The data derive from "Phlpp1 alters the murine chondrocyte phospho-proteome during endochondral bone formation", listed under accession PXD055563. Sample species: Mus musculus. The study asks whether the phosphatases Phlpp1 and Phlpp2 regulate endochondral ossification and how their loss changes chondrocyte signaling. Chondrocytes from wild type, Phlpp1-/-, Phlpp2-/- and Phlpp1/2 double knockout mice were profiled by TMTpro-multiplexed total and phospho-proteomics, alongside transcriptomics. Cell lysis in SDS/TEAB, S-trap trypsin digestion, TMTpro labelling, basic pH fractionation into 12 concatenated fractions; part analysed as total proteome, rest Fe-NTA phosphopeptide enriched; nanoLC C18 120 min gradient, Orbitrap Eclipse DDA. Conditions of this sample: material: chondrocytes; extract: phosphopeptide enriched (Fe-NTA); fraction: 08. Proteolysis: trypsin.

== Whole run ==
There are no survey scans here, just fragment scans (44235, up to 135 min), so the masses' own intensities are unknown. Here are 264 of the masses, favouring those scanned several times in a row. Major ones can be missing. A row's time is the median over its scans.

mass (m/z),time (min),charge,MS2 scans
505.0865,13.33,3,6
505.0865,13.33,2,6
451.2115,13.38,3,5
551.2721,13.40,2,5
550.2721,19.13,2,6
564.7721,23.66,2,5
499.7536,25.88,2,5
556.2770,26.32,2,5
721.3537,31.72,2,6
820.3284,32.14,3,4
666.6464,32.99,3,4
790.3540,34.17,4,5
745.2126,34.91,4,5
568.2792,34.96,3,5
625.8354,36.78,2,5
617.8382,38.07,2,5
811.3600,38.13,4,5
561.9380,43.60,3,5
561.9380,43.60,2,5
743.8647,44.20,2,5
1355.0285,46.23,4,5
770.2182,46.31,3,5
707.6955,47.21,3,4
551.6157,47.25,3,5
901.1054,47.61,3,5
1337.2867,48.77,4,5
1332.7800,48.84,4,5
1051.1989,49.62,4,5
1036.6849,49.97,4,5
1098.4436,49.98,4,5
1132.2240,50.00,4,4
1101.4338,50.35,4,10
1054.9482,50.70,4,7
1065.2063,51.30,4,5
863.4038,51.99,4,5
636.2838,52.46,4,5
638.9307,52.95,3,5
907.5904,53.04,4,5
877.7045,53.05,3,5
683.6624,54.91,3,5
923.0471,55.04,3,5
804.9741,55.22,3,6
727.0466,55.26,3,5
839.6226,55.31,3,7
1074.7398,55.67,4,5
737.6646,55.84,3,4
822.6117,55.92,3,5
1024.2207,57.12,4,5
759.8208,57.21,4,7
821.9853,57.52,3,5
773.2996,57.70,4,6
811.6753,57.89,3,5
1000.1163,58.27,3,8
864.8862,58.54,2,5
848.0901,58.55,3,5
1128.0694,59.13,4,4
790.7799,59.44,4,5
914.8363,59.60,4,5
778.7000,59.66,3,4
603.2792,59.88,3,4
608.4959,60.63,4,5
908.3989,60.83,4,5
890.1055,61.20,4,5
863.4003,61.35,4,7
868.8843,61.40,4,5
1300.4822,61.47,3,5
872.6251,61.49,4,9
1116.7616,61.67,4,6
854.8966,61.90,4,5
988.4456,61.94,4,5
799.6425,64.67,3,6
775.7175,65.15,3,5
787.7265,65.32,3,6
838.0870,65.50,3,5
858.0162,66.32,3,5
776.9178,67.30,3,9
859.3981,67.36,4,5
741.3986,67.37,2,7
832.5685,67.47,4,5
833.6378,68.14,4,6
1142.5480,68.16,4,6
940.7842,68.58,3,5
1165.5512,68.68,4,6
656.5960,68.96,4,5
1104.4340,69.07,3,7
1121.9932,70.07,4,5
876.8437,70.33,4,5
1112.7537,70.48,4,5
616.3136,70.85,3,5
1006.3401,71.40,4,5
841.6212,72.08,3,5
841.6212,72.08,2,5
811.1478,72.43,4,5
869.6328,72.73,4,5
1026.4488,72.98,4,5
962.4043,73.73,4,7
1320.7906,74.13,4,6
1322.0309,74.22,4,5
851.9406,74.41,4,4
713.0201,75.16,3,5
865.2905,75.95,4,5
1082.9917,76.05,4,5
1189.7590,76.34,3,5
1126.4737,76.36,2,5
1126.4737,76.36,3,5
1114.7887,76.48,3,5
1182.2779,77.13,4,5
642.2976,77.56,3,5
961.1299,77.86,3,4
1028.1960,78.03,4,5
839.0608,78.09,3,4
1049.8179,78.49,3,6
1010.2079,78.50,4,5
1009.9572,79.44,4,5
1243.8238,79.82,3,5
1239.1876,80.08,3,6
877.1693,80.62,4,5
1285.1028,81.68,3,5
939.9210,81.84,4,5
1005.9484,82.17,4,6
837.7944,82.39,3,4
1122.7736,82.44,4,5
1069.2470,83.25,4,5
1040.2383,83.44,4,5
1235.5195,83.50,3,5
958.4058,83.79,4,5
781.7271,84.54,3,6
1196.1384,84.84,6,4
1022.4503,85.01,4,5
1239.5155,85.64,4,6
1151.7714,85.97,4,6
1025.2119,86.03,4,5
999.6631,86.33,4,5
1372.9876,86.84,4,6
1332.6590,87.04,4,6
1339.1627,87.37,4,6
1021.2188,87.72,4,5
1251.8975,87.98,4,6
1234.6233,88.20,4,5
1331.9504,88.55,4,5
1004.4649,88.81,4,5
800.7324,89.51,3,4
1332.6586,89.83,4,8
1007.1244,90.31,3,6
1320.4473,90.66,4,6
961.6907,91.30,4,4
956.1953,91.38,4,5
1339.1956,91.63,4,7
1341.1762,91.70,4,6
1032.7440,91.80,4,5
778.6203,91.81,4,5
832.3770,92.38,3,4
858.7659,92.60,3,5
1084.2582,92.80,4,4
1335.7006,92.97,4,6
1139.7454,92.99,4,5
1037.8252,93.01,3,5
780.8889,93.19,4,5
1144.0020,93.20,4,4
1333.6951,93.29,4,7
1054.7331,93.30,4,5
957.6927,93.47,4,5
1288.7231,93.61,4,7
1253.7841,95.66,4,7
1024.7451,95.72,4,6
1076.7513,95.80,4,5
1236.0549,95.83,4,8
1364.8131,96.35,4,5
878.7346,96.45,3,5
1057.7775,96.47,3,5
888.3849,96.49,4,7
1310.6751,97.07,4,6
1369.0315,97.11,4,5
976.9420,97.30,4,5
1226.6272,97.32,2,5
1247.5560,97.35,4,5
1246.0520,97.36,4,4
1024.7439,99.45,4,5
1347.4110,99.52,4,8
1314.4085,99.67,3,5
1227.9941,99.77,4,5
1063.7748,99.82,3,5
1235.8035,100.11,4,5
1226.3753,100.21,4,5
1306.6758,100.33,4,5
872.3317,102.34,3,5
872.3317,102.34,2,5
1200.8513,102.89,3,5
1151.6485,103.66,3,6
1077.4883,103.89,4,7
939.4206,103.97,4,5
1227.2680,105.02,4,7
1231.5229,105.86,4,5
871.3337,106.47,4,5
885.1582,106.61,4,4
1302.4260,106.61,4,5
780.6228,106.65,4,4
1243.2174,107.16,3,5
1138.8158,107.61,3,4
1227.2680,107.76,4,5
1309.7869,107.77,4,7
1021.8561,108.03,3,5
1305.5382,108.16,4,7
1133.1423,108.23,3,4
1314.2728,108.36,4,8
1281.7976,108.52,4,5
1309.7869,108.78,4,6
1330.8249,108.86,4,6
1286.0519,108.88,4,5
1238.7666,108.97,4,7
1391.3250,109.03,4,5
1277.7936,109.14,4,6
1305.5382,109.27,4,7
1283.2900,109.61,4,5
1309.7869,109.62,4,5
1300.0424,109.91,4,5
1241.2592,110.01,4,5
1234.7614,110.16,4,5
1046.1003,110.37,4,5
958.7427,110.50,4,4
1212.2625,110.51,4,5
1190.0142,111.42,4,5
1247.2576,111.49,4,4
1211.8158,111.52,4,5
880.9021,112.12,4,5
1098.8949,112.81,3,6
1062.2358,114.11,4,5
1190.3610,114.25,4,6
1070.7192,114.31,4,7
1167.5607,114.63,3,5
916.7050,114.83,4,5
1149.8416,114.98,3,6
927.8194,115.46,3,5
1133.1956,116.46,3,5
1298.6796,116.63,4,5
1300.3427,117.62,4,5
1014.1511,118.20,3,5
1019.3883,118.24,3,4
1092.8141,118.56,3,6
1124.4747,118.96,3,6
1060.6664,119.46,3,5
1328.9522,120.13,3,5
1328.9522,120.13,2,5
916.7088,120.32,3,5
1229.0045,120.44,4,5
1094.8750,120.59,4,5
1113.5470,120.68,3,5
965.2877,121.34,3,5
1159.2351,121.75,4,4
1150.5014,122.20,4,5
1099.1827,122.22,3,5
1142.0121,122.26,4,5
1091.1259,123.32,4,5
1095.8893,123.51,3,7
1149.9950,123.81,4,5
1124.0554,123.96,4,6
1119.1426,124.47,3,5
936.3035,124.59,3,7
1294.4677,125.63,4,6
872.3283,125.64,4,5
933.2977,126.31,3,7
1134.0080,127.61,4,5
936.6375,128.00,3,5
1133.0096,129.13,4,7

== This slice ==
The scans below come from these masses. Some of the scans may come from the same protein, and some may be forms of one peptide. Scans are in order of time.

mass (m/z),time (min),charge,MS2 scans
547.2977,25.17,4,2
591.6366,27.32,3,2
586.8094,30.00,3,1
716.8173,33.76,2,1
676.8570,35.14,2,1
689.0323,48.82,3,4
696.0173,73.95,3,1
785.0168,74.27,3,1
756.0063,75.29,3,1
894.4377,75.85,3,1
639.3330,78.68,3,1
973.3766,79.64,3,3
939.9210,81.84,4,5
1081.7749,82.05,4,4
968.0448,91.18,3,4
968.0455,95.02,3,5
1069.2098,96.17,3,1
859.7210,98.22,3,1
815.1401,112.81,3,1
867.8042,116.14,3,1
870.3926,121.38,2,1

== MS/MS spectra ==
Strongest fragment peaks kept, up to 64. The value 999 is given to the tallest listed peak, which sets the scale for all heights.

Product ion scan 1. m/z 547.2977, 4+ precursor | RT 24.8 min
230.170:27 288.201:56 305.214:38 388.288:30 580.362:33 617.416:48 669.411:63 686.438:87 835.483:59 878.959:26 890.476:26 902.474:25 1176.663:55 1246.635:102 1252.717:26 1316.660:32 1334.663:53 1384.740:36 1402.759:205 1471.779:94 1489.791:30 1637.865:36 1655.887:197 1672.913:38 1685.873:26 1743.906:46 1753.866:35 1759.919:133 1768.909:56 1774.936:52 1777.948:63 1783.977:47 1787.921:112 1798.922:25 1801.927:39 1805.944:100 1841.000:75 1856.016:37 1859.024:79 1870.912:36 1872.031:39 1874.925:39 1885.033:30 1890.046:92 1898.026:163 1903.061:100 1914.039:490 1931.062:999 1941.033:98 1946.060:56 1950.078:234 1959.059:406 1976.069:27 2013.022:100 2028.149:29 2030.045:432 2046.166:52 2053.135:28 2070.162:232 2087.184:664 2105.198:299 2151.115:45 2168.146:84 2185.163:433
Labelled peaks: 305.214 [cleaved tag] | 580.362 [y2] | 617.416 [b2] | 686.438 [b3-H3PO4] | 835.483 [y5] | 1176.663 [y8] | 1334.663 [b8-NH3] | 1384.740 [y10-H2O] | 1402.759 [y10] | 1471.779 [y11-H3PO4] | 1637.865 [b12-H3PO4]
Candidate: [TMTpro]-RRS[Phospho]PEQGRPSAEK[TMTpro] (confidence 0.90)
From: Protein FAM117B (Fam117b, Q3U3E2)

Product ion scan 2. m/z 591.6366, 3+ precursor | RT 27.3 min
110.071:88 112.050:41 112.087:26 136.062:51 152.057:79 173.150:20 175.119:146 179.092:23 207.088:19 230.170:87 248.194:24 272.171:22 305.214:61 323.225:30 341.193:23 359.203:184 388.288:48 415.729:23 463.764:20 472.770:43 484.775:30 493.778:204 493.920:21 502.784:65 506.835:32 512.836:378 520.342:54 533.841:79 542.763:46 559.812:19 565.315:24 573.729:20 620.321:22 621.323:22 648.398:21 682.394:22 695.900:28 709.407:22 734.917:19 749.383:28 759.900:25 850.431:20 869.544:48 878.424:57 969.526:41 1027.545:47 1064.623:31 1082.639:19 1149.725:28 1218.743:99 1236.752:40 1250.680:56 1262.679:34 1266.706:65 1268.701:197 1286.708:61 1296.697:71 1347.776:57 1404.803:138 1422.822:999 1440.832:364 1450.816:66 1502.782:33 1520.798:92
Labelled peaks: nothing assigned
Candidate: unknown

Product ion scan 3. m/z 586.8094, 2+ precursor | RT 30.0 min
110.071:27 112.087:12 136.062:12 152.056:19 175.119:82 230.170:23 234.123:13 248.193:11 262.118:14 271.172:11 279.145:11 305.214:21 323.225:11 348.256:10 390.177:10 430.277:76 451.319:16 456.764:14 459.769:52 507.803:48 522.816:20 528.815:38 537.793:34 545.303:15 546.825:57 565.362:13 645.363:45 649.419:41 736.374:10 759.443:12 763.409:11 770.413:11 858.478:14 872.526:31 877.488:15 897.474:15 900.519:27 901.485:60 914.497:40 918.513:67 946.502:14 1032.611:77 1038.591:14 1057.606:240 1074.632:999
Labelled peaks: 112.087 [immonium R-NH3] | 175.119 [y1] | 271.172 [y2-NH3] | 305.214 [cleaved tag] | 430.277 [y4] | 545.303 [y5] | 645.363 [b3-H3PO4] | 900.519 [b6-H3PO4]
Candidate: [TMTpro]-S[Phospho]RDAALR (confidence 0.75)
From: Dystonin (Dst, S4R1P5), if the peptide is right

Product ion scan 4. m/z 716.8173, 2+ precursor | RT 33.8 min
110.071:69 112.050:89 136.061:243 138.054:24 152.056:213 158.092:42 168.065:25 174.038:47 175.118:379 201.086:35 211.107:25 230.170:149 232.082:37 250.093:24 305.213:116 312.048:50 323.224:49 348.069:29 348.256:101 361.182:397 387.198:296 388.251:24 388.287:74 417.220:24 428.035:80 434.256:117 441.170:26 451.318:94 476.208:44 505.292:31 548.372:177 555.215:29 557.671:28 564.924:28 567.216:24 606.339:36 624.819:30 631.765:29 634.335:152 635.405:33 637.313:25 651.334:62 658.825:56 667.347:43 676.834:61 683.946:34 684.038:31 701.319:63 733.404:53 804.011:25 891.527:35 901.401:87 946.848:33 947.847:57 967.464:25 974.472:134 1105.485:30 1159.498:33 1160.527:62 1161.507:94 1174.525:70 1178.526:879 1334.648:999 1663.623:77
Labelled peaks: 158.092 [y1-NH3] | 175.118 [y1] | 305.213 [cleaved tag] | 361.182 [y3] | 434.256 [b1] | 476.208 [y4] | 505.292 [b2] | 606.339 [a3] | 634.335 [b3] | 701.319 [y7-H3PO4] | 733.404 [b4] | 901.401 [y9-H3PO4] | 974.472 [b7-H3PO4] | 1160.527 [b9-H3PO4]
Candidate: [TMTpro]-EAEVGS[Phospho]DGER (confidence 0.99)
From: F-box only protein 10 (Fbxo10, Q7TQF2)

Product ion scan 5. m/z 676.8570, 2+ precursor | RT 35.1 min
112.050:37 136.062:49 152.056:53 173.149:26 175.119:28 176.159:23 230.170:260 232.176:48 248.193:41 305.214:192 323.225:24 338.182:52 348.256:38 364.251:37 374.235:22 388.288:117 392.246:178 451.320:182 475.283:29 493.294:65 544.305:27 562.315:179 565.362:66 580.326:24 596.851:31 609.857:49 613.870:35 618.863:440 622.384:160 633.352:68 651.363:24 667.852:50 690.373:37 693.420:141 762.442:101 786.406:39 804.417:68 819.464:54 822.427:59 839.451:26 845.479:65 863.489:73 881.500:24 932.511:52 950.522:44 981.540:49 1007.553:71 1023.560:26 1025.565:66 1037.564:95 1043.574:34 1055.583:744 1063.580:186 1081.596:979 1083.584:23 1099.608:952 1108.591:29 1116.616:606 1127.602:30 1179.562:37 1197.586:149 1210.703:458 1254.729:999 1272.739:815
Labelled peaks: 305.214 [cleaved tag] | 364.251 [a1] | 392.246 [b1] | 451.320 [y1] | 475.283 [b2-H2O] | 493.294 [b2] | 562.315 [b3-H3PO4] | 565.362 [y2] | 622.384 [y3] | 633.352 [b4-H3PO4] | 667.852 [precursor-H2O 2+] | 690.373 [b5-H3PO4] | 693.420 [y4] | 762.442 [y5-H3PO4] | 804.417 [b6-H3PO4] | 863.489 [y6-H3PO4]
Candidate: [TMTpro]-STS[Phospho]AGNK[TMTpro] (confidence 0.90)
From: Cytospin-A (Specc1l, Q2KN98)

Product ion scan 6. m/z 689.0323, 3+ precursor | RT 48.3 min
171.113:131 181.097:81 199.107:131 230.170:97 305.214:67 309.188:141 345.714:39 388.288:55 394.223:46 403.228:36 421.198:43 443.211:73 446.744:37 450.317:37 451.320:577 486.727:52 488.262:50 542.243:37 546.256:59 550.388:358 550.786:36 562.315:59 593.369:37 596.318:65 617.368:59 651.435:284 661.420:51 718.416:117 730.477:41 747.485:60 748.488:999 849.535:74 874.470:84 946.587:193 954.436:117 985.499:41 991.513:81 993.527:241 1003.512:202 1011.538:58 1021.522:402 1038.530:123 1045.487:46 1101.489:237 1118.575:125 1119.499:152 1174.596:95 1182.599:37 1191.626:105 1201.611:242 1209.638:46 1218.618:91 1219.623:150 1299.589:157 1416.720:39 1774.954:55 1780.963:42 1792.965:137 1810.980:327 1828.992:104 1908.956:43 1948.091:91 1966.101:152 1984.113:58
Labelled peaks: 171.113 [internal PT-CO] | 181.097 [internal PT-H2O] | 199.107 [internal PT] | 305.214 [cleaved tag] | 309.188 [b3-H3PO4 2+] | 403.228 [b5-H3PO4 2+] | 443.211 [b5-H2O 2+] | 446.744 [b6-H3PO4 2+] | 451.320 [y1] | 486.727 [b6-H2O 2+] | 550.388 [y2] | 617.368 [b3-H3PO4] | 651.435 [y3] | 718.416 [b4-H3PO4] | 730.477 [y4-H2O] | 748.488 [y4] | 849.535 [y5] | 946.587 [y6] | 1021.522 [b7-H3PO4] | 1101.489 [b7-H2O] | 1118.575 [b8-H3PO4] | 1119.499 [b7] | 1219.623 [b9-H3PO4] | 1299.589 [b9-H2O]
Candidate: [TMTpro]-RSS[Phospho]TSSEPTPTVK[TMTpro] (confidence 0.65); alternatively [TMTpro]-RS[Phospho]STSSEPTPTVK[TMTpro] (confidence 0.30)
From: Cytospin-A (Specc1l, Q2KN98)

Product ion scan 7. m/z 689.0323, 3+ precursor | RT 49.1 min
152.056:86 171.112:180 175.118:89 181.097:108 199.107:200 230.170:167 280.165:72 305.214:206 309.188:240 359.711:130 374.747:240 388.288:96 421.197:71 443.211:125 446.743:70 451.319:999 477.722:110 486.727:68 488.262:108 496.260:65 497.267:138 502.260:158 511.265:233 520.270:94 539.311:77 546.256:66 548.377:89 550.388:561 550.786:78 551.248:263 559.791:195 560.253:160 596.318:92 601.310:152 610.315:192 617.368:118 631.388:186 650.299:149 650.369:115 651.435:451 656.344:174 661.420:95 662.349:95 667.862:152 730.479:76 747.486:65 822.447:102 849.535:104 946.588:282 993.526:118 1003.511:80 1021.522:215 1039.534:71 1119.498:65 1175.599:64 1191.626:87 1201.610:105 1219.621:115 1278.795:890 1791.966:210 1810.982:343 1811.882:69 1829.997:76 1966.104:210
Labelled peaks: 171.112 [internal PT-CO] | 181.097 [internal PT-H2O] | 199.107 [internal PT] | 305.214 [cleaved tag] | 309.188 [b3-H3PO4 2+] | 359.711 [b4-H3PO4 2+] | 374.747 [y4 2+] | 443.211 [b5-H2O 2+] | 446.743 [b6-H3PO4 2+] | 451.319 [y1] | 486.727 [b6-H2O 2+] | 511.265 [b7-H3PO4 2+] | 550.388 [y2] | 551.248 [b7-H2O 2+] | 559.791 [b8-H3PO4 2+] | 560.253 [b7 2+] | 610.315 [b9-H3PO4 2+] | 617.368 [b3-H3PO4] | 650.299 [b9-H2O 2+] | 651.435 [y3] | 730.479 [y4-H2O] | 849.535 [y5] | 946.588 [y6] | 1021.522 [b7-H3PO4] | 1119.498 [b7] | 1219.621 [b9-H3PO4]
Candidate: [TMTpro]-RSS[Phospho]TSSEPTPTVK[TMTpro] (confidence 0.75); alternatively [TMTpro]-RS[Phospho]STSSEPTPTVK[TMTpro] (confidence 0.20)
From: Cytospin-A (Specc1l, Q2KN98)

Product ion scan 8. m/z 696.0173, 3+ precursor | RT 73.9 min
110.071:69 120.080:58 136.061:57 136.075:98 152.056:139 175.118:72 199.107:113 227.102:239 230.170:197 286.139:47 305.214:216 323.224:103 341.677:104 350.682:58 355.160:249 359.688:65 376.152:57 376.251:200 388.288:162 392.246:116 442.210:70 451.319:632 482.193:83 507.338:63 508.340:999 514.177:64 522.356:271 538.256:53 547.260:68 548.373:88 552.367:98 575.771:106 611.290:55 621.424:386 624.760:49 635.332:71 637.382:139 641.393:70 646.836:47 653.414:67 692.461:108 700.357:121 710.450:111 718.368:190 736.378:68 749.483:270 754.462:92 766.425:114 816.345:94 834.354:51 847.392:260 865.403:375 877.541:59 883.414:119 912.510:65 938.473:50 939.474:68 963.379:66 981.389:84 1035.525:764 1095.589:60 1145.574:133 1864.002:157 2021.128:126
Labelled peaks: 286.139 [internal LDG] | 305.214 [cleaved tag] | 376.152 [internal M[Oxidation]LD] | 392.246 [b1] | 451.319 [y1] | 508.340 [y2] | 621.424 [y3] | 635.332 [b4-H3PO4] | 692.461 [y4] | 736.378 [b5-H3PO4] | 749.483 [y5] | 816.345 [b5-H2O] | 834.354 [b5] | 877.541 [y7] | 883.414 [b6-H3PO4] | 963.379 [b6-H2O] | 981.389 [b6]
Candidate: [TMTpro]-SSS[Phospho]STM[Oxidation]LDGAGALGK[TMTpro] (confidence 0.50); alternatively [TMTpro]-SS[Phospho]SSTM[Oxidation]LDGAGALGK[TMTpro] (confidence 0.40); alternatively [TMTpro]-SSSS[Phospho]TM[Oxidation]LDGAGALGK[TMTpro] (confidence 0.10)
From: Membrane-associated phosphatidylinositol transfer protein 2 (Pitpnm2, Q6ZPQ6)

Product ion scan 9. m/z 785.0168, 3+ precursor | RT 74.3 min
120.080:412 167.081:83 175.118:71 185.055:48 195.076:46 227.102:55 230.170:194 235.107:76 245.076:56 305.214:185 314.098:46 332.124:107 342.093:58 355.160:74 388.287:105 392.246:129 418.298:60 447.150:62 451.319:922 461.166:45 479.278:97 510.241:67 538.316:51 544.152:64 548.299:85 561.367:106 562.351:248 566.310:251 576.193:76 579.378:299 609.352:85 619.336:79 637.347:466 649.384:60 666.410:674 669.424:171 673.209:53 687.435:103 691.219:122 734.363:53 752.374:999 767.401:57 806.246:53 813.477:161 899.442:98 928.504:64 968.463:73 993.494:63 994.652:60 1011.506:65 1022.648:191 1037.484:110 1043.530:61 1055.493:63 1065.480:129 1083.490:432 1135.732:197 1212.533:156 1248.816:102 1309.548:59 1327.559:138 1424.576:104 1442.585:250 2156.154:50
Labelled peaks: 120.080 [immonium F] | 235.107 [internal FS] | 245.076 [internal DE] | 305.214 [cleaved tag] | 392.246 [b1] | 451.319 [y1] | 479.278 [b2] | 538.316 [a3] | 548.299 [b3-H2O] | 561.367 [y2-H2O] | 562.351 [y2-NH3] | 566.310 [b3] | 579.378 [y2] | 609.352 [a4] | 619.336 [b4-H2O] | 637.347 [b4] | 649.384 [y3-NH3] | 666.410 [y3] | 734.363 [b5-H2O] | 752.374 [b5] | 813.477 [y4] | 899.442 [b6] | 928.504 [y5] | 968.463 [b7-H3PO4] | 1043.530 [y6] | 1083.490 [b8-H3PO4] | 1212.533 [b9-H3PO4] | 1327.559 [b10-H3PO4] | 1442.585 [b11-H3PO4]
Candidate: [TMTpro]-SSSADFS[Phospho]DEDDFSQK[TMTpro] (confidence 0.99)
From: Dystonin (Dst, S4R1P5)

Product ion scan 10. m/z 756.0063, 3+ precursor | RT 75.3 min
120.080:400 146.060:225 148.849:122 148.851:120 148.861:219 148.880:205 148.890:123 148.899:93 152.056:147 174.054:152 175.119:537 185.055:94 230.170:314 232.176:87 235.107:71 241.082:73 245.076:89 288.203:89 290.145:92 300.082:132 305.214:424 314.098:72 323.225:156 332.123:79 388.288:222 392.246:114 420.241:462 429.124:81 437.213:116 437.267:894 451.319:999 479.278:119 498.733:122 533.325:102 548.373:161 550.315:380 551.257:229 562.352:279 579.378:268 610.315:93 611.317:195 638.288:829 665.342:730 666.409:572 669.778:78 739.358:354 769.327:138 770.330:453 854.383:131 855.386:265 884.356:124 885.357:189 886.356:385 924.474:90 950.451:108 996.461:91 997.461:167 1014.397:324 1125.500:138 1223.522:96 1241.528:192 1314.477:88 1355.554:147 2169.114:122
Against scan 9, the neutral mass is about 87.03 Da lighter. The peaks in common include scan 9's b1, b2, y1, y2 and y3. Moved by the same mass: scan 9's b4 to 550.315 (b3 here), b5 to 665.342 (b4 here).
Labelled peaks: 120.080 [immonium F] | 305.214 [cleaved tag] | 392.246 [b1] | 451.319 [y1] | 479.278 [b2] | 550.315 [b3] | 562.352 [y2-NH3] | 579.378 [y2] | 665.342 [b4] | 666.409 [y3] | 885.357 [y12-H2O 2+] | 996.461 [b7-H3PO4] | 1125.500 [b8-H3PO4] | 1355.554 [b10-H3PO4]
Candidate: [TMTpro]-SSADFS[Phospho]DEDDFSQK[TMTpro] (confidence 0.99)
From: Dystonin (Dst, S4R1P5)

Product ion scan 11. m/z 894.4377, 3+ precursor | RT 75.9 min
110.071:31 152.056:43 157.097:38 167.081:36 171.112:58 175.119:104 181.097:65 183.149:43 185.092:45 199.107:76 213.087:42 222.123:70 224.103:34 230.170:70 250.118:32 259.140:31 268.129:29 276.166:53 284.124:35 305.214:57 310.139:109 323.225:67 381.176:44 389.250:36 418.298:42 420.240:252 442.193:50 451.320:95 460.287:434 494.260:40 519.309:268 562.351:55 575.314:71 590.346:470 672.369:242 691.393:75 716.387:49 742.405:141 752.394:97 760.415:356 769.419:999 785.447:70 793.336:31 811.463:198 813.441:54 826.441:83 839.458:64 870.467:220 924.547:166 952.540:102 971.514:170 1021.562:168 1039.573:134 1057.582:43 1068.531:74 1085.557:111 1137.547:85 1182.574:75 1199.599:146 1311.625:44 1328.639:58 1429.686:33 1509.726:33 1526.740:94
Labelled peaks: 157.097 [internal SP-CO] | 167.081 [internal SP-H2O] | 171.112 [internal VA] | 175.119 [y1] | 181.097 [internal PT-H2O] | 185.092 [internal SP] | 199.107 [internal PT] | 213.087 [internal PD] | 259.140 [y2-NH3] | 276.166 [y2] | 284.124 [internal PDA] | 305.214 [cleaved tag] | 310.139 [internal PPD] | 381.176 [internal PPDA] | 389.250 [y3] | 420.240 [b1] | 442.193 [internal PTEN] | 460.287 [y4] | 494.260 [internal PPDAL] | 519.309 [b2] | 562.351 [a3] | 575.314 [y5] | 590.346 [b3] | 672.369 [y6] | 691.393 [b4] | 752.394 [y7-NH3] | 760.415 [b5-H3PO4] | 769.419 [y7] | 870.467 [y8] | 971.514 [y9] | 1057.582 [b8-H3PO4] | 1068.531 [b7] | 1085.557 [y10] | 1137.547 [b8-H2O] | 1182.574 [y11-NH3] | 1199.599 [y11] | 1311.625 [y12-NH3] | 1328.639 [y12] | 1429.686 [y13] | 1509.726 [y14-NH3] | 1526.740 [y14]
Candidate: [TMTpro]-DVATS[Phospho]PISPTENNTTPPDALTR (confidence 0.95)
From: non-specific serine/threonine protein kinase (Pak1, G5E884)

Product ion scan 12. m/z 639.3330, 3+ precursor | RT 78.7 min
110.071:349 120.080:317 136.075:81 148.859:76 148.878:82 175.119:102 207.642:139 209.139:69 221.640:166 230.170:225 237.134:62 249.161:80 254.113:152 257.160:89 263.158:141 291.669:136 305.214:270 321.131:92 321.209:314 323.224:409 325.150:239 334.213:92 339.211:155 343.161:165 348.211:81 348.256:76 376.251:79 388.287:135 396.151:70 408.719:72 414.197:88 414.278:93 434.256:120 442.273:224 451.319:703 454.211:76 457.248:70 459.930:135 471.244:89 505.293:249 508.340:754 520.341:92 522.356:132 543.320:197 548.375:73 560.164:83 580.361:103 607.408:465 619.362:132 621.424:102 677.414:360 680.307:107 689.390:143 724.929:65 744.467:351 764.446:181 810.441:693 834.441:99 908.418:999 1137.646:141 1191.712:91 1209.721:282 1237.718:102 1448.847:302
Labelled peaks: 110.071 [immonium H] | 257.160 [b2 2+] | 291.669 [b3-H3PO4 2+] | 305.214 [cleaved tag] | 339.211 [y3 2+] | 348.211 [b4-H3PO4 2+] | 348.256 [a1] | 376.251 [b1] | 451.319 [y1] | 471.244 [b6-H3PO4 2+] | 580.361 [y2] | 677.414 [y3] | 680.307 [b3] | 764.446 [y4] | 810.441 [b5-H3PO4] | 908.418 [b5]
Candidate: [TMTpro]-AHS[Phospho]LDMLSPEK[TMTpro] (confidence 0.99)
From: Potassium channel subfamily K member 10 (Kcnk10, Q8BUW1)

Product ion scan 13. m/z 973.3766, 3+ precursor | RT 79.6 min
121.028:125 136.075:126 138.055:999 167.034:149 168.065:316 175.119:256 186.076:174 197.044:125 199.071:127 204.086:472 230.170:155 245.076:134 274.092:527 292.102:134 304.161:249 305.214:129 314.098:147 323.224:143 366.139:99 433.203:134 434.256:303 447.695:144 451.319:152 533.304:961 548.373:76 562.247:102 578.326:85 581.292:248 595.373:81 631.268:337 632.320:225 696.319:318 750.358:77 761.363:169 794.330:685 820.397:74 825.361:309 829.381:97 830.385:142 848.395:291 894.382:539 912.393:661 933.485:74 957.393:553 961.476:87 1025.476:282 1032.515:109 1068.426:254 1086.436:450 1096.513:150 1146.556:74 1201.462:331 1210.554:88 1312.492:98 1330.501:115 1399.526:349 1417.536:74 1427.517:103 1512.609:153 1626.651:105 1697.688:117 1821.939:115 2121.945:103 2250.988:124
Labelled peaks: 136.075 [immonium Y] | 175.119 [y1] | 245.076 [internal DE] | 304.161 [y2] | 305.214 [cleaved tag] | 433.203 [y3] | 434.256 [b1] | 562.247 [y4] | 581.292 [b2] | 631.268 [y5-H3PO4] | 632.320 [b3-CH4SO] | 696.319 [b3] | 761.363 [b4-CH4SO] | 794.330 [y6-H3PO4] | 825.361 [b4] | 848.395 [b5-CH4SO] | 894.382 [b5-H2O] | 912.393 [b5] | 957.393 [y7-H3PO4] | 961.476 [b6-CH4SO] | 1025.476 [b6] | 1032.515 [b7-CH4SO] | 1086.436 [y8-H3PO4] | 1096.513 [b7] | 1146.556 [b8-CH4SO] | 1201.462 [y9-H3PO4] | 1210.554 [b8] | 1330.501 [y10-H3PO4]
Candidate: [TMTpro]-EM[Oxidation]DESLANLS[Phospho]EDEYYS[Phospho]EEER (confidence 0.99)
From: Lysine-specific histone demethylase 1A (Kdm1a, Q6ZQ88)

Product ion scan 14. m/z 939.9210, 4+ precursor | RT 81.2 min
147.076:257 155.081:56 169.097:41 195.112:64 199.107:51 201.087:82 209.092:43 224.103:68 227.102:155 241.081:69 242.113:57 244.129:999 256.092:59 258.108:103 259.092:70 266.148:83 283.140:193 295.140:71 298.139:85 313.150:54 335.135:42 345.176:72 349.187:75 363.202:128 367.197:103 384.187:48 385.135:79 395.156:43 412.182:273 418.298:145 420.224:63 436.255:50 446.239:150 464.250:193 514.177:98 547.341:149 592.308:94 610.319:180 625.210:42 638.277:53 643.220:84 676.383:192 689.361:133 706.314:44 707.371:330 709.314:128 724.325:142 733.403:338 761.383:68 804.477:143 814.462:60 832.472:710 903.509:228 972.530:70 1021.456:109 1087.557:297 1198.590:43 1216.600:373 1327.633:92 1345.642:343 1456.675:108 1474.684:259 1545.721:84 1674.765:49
Labelled peaks: 147.076 [y1] | 155.081 [internal PG] | 169.097 [internal AP] | 195.112 [internal PP] | 199.107 [internal TP] | 201.087 [internal EA] | 224.103 [internal PGS-H2O] | 227.102 [y2-NH3] | 241.081 [internal EE-H2O] | 242.113 [internal PGS] | 244.129 [y2] | 258.108 [internal QE] | 259.092 [internal EE] | 266.148 [internal APP] | 283.140 [internal PGQ] | 298.139 [internal AEP] | 313.150 [internal PGSA] | 345.176 [y3] | 363.202 [internal APPP] | 367.197 [internal PPAT] | 412.182 [internal PGQE] | 418.298 [b1] | 464.250 [internal PPPAT] | 547.341 [b2] | 592.308 [y6-H2O] | 610.319 [y6] | 638.277 [internal PGQEPE] | 676.383 [b3] | 689.361 [y7-H2O] | 707.371 [y7] | 733.403 [b4] | 761.383 [y8-NH3] | 804.477 [a5] | 814.462 [b5-H2O] | 832.472 [b5] | 903.509 [b6] | 972.530 [b7-H3PO4] | 1087.557 [b8-H3PO4] | 1216.600 [b9-H3PO4] | 1345.642 [b10-H3PO4] | 1474.684 [b11-H3PO4] | 1545.721 [b12-H3PO4] | 1674.765 [b13-H3PO4]
Candidate: [TMTpro]-LEEGVAS[Phospho]DEEEAEGAEPGSAPGQEPEAPPPATPQ (confidence 0.99)
From: Myosin-14 (Myh14, Q6URW6)

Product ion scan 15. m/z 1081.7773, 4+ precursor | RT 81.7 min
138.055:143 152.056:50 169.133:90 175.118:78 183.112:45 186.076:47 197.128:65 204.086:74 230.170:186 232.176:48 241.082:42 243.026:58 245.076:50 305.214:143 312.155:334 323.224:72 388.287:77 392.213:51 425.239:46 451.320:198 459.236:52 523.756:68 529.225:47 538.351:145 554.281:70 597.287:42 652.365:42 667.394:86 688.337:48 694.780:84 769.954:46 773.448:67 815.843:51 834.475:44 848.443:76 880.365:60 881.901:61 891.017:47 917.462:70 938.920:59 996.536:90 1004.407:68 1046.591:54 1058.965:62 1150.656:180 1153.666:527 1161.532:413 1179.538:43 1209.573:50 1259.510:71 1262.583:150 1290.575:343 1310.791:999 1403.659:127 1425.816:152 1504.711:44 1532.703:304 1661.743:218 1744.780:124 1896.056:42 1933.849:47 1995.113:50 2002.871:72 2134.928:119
Labelled peaks: 169.133 [internal PV-CO] | 197.128 [internal PV] | 245.076 [internal ED] | 305.214 [cleaved tag] | 312.155 [internal PVD] | 425.239 [internal PVDI] | 451.320 [y1] | 459.236 [b5-H3PO4 2+] | 523.756 [b6-H3PO4 2+] | 538.351 [y2] | 554.281 [internal PVDIE] | 667.394 [y3] | 694.780 [b8 2+] | 769.954 [y8 2+] | 773.448 [internal PNK[TMTpro]E] | 815.843 [b10 2+] | 834.475 [y9 2+] | 848.443 [b4] | 880.365 [b11 2+] | 881.901 [b12-H3PO4 2+] | 891.017 [y10 2+] | 917.462 [b5-H3PO4] | 938.920 [b13-H3PO4 2+] | 1046.591 [y13 2+] | 1161.532 [b7-H3PO4] | 1259.510 [b7] | 1290.575 [b8-H3PO4] | 1310.791 [y6] | 1403.659 [b9-H3PO4] | 1425.816 [y7] | 1532.703 [b10-H3PO4] | 1661.743 [b11-H3PO4] | 1896.056 [y11] | 1933.849 [b14-H3PO4] | 1995.113 [y12] | 2134.928 [b16-H3PO4]
Candidate: [TMTpro]-EREES[Phospho]EDELEETNGSNPVDIEIDPNK[TMTpro]ESK[TMTpro] (confidence 0.99)
From: REST corepressor 1 (Rcor1, Q8CFE3)

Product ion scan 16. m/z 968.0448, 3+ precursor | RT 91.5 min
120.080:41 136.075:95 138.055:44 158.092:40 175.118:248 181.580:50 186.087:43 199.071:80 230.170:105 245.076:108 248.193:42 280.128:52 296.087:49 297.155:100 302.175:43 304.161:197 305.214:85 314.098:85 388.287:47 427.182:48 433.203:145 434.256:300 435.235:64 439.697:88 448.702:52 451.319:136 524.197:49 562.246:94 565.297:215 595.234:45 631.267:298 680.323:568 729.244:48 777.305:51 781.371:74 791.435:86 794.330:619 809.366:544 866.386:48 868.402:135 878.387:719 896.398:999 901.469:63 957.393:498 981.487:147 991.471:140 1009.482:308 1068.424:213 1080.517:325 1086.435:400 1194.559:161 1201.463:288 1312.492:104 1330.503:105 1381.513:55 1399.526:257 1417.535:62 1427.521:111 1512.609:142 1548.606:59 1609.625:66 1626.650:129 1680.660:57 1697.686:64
Against scan 13, the neutral mass is about 16.00 Da lighter. Recurring here: scan 13's b1, y1, y2, y3 and y4. Moved by the same mass: that scan's b2 to 565.297, b3 to 680.323, b4 to 809.366, b5 to 896.398, b6 to 1009.482.
Labelled peaks: 136.075 [immonium Y] | 158.092 [y1-NH3] | 175.118 [y1] | 186.087 [internal AN] | 245.076 [internal DE] | 304.161 [y2] | 305.214 [cleaved tag] | 433.203 [y3] | 434.256 [b1] | 562.246 [y4] | 565.297 [b2] | 631.267 [y5-H3PO4] | 680.323 [b3] | 729.244 [y5] | 781.371 [a4] | 794.330 [y6-H3PO4] | 809.366 [b4] | 868.402 [a5] | 878.387 [b5-H2O] | 896.398 [b5] | 957.393 [y7-H3PO4] | 981.487 [a6] | 991.471 [b6-H2O] | 1009.482 [b6] | 1080.517 [b7] | 1086.435 [y8-H3PO4] | 1194.559 [b8] | 1201.463 [y9-H3PO4] | 1330.503 [y10-H3PO4]
Candidate: [TMTpro]-EMDESLANLS[Phospho]EDEYYS[Phospho]EEER (confidence 0.99)
From: Lysine-specific histone demethylase 1A (Kdm1a, Q6ZQ88)

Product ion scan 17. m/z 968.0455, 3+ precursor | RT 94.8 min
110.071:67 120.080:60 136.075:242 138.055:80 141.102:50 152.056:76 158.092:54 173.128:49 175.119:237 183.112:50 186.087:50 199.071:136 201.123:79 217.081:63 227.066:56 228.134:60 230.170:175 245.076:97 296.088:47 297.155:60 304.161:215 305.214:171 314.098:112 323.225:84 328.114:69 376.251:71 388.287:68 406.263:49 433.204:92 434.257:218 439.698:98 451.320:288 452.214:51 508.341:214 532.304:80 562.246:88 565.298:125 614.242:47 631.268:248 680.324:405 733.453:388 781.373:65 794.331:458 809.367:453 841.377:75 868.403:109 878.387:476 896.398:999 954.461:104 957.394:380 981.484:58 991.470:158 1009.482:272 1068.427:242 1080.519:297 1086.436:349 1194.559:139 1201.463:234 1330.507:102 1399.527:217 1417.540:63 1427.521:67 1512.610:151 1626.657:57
The same precursor as scan 16, but 3 min later. The peaks in common include scan 16's b5, b6, b7, b8, y1, y2, y3 and y4.
Labelled peaks: 136.075 [immonium Y] | 158.092 [y1-NH3] | 173.128 [internal SL-CO] | 175.119 [y1] | 183.112 [internal SL-H2O] | 186.087 [internal AN] | 199.071 [internal ES-H2O] | 201.123 [internal SL] | 217.081 [internal ES] | 227.066 [internal DE-H2O] | 228.134 [internal NL] | 245.076 [internal DE] | 304.161 [y2] | 305.214 [cleaved tag] | 406.263 [a1] | 433.204 [y3] | 434.257 [b1] | 562.246 [y4] | 565.298 [b2] | 631.268 [y5-H3PO4] | 680.324 [b3] | 781.373 [a4] | 794.331 [y6-H3PO4] | 809.367 [b4] | 868.403 [a5] | 878.387 [b5-H2O] | 896.398 [b5] | 957.394 [y7-H3PO4] | 981.484 [a6] | 991.470 [b6-H2O] | 1009.482 [b6] | 1080.519 [b7] | 1086.436 [y8-H3PO4] | 1194.559 [b8] | 1201.463 [y9-H3PO4] | 1330.507 [y10-H3PO4]
Candidate: [TMTpro]-EMDESLANLS[Phospho]EDEYYS[Phospho]EEER (confidence 0.99)
From: Lysine-specific histone demethylase 1A (Kdm1a, Q6ZQ88)

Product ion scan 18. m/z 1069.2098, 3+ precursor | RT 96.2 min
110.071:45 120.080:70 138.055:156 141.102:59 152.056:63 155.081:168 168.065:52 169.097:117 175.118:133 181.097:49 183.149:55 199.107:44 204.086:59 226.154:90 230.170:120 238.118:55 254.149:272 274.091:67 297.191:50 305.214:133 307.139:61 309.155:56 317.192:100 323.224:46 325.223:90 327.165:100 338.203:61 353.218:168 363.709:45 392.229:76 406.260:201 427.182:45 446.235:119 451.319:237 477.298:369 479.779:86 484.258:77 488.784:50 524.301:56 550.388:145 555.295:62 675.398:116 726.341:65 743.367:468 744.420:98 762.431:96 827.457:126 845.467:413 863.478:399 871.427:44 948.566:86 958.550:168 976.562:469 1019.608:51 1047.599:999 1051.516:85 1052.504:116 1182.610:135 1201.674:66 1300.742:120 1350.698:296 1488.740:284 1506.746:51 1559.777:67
Labelled peaks: 141.102 [internal AP-CO] | 155.081 [internal PG] | 169.097 [internal AP] | 175.118 [y1] | 181.097 [internal PT-H2O] | 199.107 [internal PT] | 254.149 [internal PGV] | 305.214 [cleaved tag] | 309.155 [internal PTQ-H2O] | 317.192 [y3] | 327.165 [internal PTQ] | 353.218 [internal PGVV] | 406.260 [b1] | 427.182 [internal PAEE] | 446.235 [y4] | 477.298 [b2] | 484.258 [internal PGVVM] | 555.295 [internal PGVVMA] | 675.398 [b4] | 726.341 [y7-NH3] | 743.367 [y7] | 744.420 [b5-H2O] | 762.431 [b5] | 845.467 [b6-H2O] | 863.478 [b6] | 871.427 [y8] | 948.566 [a7] | 958.550 [b7-H2O] | 976.562 [b7] | 1019.608 [a8] | 1047.599 [b8] | 1051.516 [y10-H2O] | 1052.504 [y10-NH3] | 1182.610 [y11] | 1201.674 [b10] | 1300.742 [b11] | 1350.698 [y13] | 1506.746 [y15-H3PO4]
Candidate: [TMTpro]-TAPTSTIAPGVVMASS[Phospho]PALPTQPAEEAAR (confidence 0.80); alternatively [TMTpro]-TAPTSTIAPGVVMAS[Phospho]SPALPTQPAEEAAR (confidence 0.15)
From: Cyclic AMP-responsive element-binding protein 1 (Creb1, Q01147)

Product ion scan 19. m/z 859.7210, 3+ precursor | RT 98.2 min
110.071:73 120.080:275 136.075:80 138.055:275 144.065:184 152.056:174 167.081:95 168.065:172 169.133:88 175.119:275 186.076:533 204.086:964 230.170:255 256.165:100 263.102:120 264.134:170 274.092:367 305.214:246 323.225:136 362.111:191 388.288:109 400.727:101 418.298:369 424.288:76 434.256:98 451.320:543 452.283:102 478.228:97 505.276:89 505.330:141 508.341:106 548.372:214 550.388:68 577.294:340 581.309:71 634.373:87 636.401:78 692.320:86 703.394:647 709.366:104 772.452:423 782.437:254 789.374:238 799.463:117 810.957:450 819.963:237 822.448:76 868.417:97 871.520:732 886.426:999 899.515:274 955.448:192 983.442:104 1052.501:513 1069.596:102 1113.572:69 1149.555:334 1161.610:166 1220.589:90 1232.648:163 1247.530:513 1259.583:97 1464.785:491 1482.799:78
Labelled peaks: 120.080 [immonium F] | 175.119 [y1] | 305.214 [cleaved tag] | 362.111 [internal PPS[Phospho]] | 418.298 [b1] | 478.228 [y9-H3PO4 2+] | 505.330 [b2] | 577.294 [y5] | 634.373 [b3] | 692.320 [y6] | 703.394 [b4-H3PO4] | 789.374 [y7] | 868.417 [y8-H2O] | 886.426 [y8] | 899.515 [b6-H3PO4] | 955.448 [y9-H3PO4] | 1052.501 [y10-H3PO4] | 1149.555 [y11-H3PO4] | 1161.610 [b8-H3PO4] | 1220.589 [y12-H3PO4] | 1232.648 [b9-H3PO4] | 1247.530 [y11] | 1259.583 [b8]
Candidate: [TMTpro]-LSES[Phospho]PVFDAPPS[Phospho]PPDSLSDR (confidence 0.99)
From: mRNA decay activator protein ZFP36L2 (Zfp36l2, P23949)

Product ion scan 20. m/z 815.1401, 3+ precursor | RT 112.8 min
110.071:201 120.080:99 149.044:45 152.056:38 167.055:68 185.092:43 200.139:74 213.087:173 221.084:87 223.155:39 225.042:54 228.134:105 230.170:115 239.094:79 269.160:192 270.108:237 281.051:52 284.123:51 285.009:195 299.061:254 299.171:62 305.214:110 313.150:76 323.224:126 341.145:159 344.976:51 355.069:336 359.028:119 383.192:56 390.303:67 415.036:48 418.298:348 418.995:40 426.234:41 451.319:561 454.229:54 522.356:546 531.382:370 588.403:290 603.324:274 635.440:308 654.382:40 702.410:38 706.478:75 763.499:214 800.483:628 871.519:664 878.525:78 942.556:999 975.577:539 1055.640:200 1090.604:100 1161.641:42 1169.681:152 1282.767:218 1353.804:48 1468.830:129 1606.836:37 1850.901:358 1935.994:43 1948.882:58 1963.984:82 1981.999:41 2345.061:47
Labelled peaks: 185.092 [internal PD-CO] | 200.139 [internal IN-CO] | 213.087 [internal PD] | 228.134 [internal IN] | 270.108 [internal GPD] | 284.123 [internal PDA] | 299.171 [internal AIN] | 305.214 [cleaved tag] | 341.145 [internal GPDA] | 383.192 [internal LGPD] | 390.303 [a1] | 418.298 [b1] | 451.319 [y1] | 454.229 [internal PDGAL] | 522.356 [y2] | 531.382 [b2] | 588.403 [b3] | 635.440 [y3] | 706.478 [y4] | 763.499 [y5] | 800.483 [b5] | 871.519 [b6] | 878.525 [y6] | 942.556 [b7] | 975.577 [y7] | 1055.640 [b8] | 1090.604 [y8] | 1161.641 [y9] | 1169.681 [b9] | 1282.767 [b10] | 1353.804 [b11] | 1468.830 [b12]
Candidate: [TMTpro]-LLGPDAAINLADPDGALAK[TMTpro] (confidence 0.99)
From: Dynactin subunit 2 (Dctn2, Q99KJ8)

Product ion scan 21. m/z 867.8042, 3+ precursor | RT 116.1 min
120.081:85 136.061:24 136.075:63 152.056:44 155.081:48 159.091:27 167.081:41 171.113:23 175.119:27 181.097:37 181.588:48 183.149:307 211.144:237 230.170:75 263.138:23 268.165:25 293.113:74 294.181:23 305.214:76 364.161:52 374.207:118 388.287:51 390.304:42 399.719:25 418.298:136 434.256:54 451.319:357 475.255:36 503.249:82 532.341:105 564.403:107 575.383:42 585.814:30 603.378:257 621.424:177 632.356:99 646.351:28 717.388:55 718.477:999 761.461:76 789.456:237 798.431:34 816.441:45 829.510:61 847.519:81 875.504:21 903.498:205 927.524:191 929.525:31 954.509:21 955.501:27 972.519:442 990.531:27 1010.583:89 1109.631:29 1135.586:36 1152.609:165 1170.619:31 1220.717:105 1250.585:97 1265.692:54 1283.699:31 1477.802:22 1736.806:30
Labelled peaks: 136.075 [immonium Y] | 155.081 [internal PG] | 159.091 [immonium W] | 171.113 [internal GL] | 183.149 [internal LP-CO] | 211.144 [internal LP] | 268.165 [internal PGL] | 293.113 [internal YE] | 305.214 [cleaved tag] | 374.207 [internal PIY] | 390.304 [a1] | 418.298 [b1] | 451.319 [y1] | 503.249 [internal PIYE] | 532.341 [b2] | 564.403 [y2] | 575.383 [a3] | 603.378 [b3] | 621.424 [y3] | 718.477 [y4] | 761.461 [a4] | 789.456 [b4] | 829.510 [y5-H2O] | 847.519 [y5] | 875.504 [a5] | 903.498 [b5] | 972.519 [b6-H3PO4] | 1010.583 [y6] | 1170.619 [b8-H3PO4] | 1220.717 [y8] | 1250.585 [b8-H2O] | 1283.699 [b9-H3PO4]
Candidate: [TMTpro]-INAWNS[Phospho]PTLPIYEPGLK[TMTpro] (confidence 0.90); alternatively [TMTpro]-INAWNSPT[Phospho]LPIYEPGLK[TMTpro] (confidence 0.05)
From: UDP-glucose 6-dehydrogenase (Ugdh, O70475)

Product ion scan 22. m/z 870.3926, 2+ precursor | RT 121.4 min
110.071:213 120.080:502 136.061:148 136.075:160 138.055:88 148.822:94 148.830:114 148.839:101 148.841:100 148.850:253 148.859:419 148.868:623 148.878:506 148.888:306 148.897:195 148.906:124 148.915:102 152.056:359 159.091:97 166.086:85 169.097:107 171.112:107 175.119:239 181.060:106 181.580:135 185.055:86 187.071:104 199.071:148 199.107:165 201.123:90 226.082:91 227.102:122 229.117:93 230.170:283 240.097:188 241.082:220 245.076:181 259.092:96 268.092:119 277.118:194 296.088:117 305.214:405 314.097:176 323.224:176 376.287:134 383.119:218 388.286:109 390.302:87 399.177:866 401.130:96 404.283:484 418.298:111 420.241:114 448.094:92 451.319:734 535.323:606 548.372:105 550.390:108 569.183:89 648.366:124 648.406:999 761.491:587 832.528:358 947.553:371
Labelled peaks: 120.080 [immonium F] | 166.086 [y1] | 277.118 [y2-H2O] | 305.214 [cleaved tag] | 376.287 [a1] | 404.283 [b1] | 535.323 [b2] | 648.406 [b3] | 761.491 [b4] | 832.528 [b5] | 947.553 [b6]
Candidate: [TMTpro]-VMLLADSS[Phospho]EDEF (confidence 0.60); alternatively [TMTpro]-VMLLADS[Phospho]SEDEF (confidence 0.40)
From: Armadillo-like helical domain-containing protein 4 (Armh4, Q8BT18)

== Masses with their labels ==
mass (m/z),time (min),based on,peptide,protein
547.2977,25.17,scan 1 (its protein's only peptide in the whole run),[TMTpro]-RRS[Phospho]PEQGRPSAEK[TMTpro],Fam117b (rests on one peptide)
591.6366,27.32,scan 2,unknown,-
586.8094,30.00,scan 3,[TMTpro]-S[Phospho]RDAALR (uncertain),"Dst, if the peptide is right"
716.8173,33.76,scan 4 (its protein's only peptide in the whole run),[TMTpro]-EAEVGS[Phospho]DGER,Fbxo10 (rests on one peptide)
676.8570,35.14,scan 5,[TMTpro]-STS[Phospho]AGNK[TMTpro],Specc1l
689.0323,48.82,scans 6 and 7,[TMTpro]-RSS[Phospho]TSSEPTPTVK[TMTpro] (site uncertain),Specc1l
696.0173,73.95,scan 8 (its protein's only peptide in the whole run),[TMTpro]-SSS[Phospho]STM[Oxidation]LDGAGALGK[TMTpro] (site uncertain),Pitpnm2 (rests on one peptide)
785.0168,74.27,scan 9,[TMTpro]-SSSADFS[Phospho]DEDDFSQK[TMTpro],Dst
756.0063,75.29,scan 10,[TMTpro]-SSADFS[Phospho]DEDDFSQK[TMTpro],Dst
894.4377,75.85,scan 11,[TMTpro]-DVATS[Phospho]PISPTENNTTPPDALTR,Pak1
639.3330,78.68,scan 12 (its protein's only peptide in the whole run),[TMTpro]-AHS[Phospho]LDMLSPEK[TMTpro],Kcnk10 (rests on one peptide)
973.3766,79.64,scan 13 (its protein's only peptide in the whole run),[TMTpro]-EM[Oxidation]DESLANLS[Phospho]EDEYYS[Phospho]EEER,Kdm1a (rests on one peptide)
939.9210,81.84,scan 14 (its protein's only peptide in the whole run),[TMTpro]-LEEGVAS[Phospho]DEEEAEGAEPGSAPGQEPEAPPPATPQ,Myh14 (rests on one peptide)
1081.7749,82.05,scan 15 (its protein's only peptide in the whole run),[TMTpro]-EREES[Phospho]EDELEETNGSNPVDIEIDPNK[TMTpro]ESK[TMTpro],Rcor1 (rests on one peptide)
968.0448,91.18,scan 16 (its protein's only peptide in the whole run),[TMTpro]-EMDESLANLS[Phospho]EDEYYS[Phospho]EEER,Kdm1a (rests on one peptide)
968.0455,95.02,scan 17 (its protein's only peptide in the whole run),[TMTpro]-EMDESLANLS[Phospho]EDEYYS[Phospho]EEER,Kdm1a (rests on one peptide)
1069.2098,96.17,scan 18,[TMTpro]-TAPTSTIAPGVVMASS[Phospho]PALPTQPAEEAAR (site uncertain),Creb1
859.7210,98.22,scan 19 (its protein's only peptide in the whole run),[TMTpro]-LSES[Phospho]PVFDAPPS[Phospho]PPDSLSDR,Zfp36l2 (rests on one peptide)
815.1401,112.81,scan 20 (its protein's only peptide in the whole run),[TMTpro]-LLGPDAAINLADPDGALAK[TMTpro],Dctn2 (rests on one peptide)
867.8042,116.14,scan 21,[TMTpro]-INAWNS[Phospho]PTLPIYEPGLK[TMTpro] (site uncertain),Ugdh
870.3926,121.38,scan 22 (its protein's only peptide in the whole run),[TMTpro]-VMLLADSS[Phospho]EDEF (site uncertain),Armh4 (rests on one peptide)

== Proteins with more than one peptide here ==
- Scans 5, 6 and 7: 2 peptides of Cytospin-A (Specc1l, Q2KN98). These scans cover residues 111-117 and 831-843 of its 1118 residues.
- Scans 9 and 10: 2 peptides of Dystonin (Dst, S4R1P5). These scans cover residues 151-165 of its 7717 residues. Scan 3 may belong here too.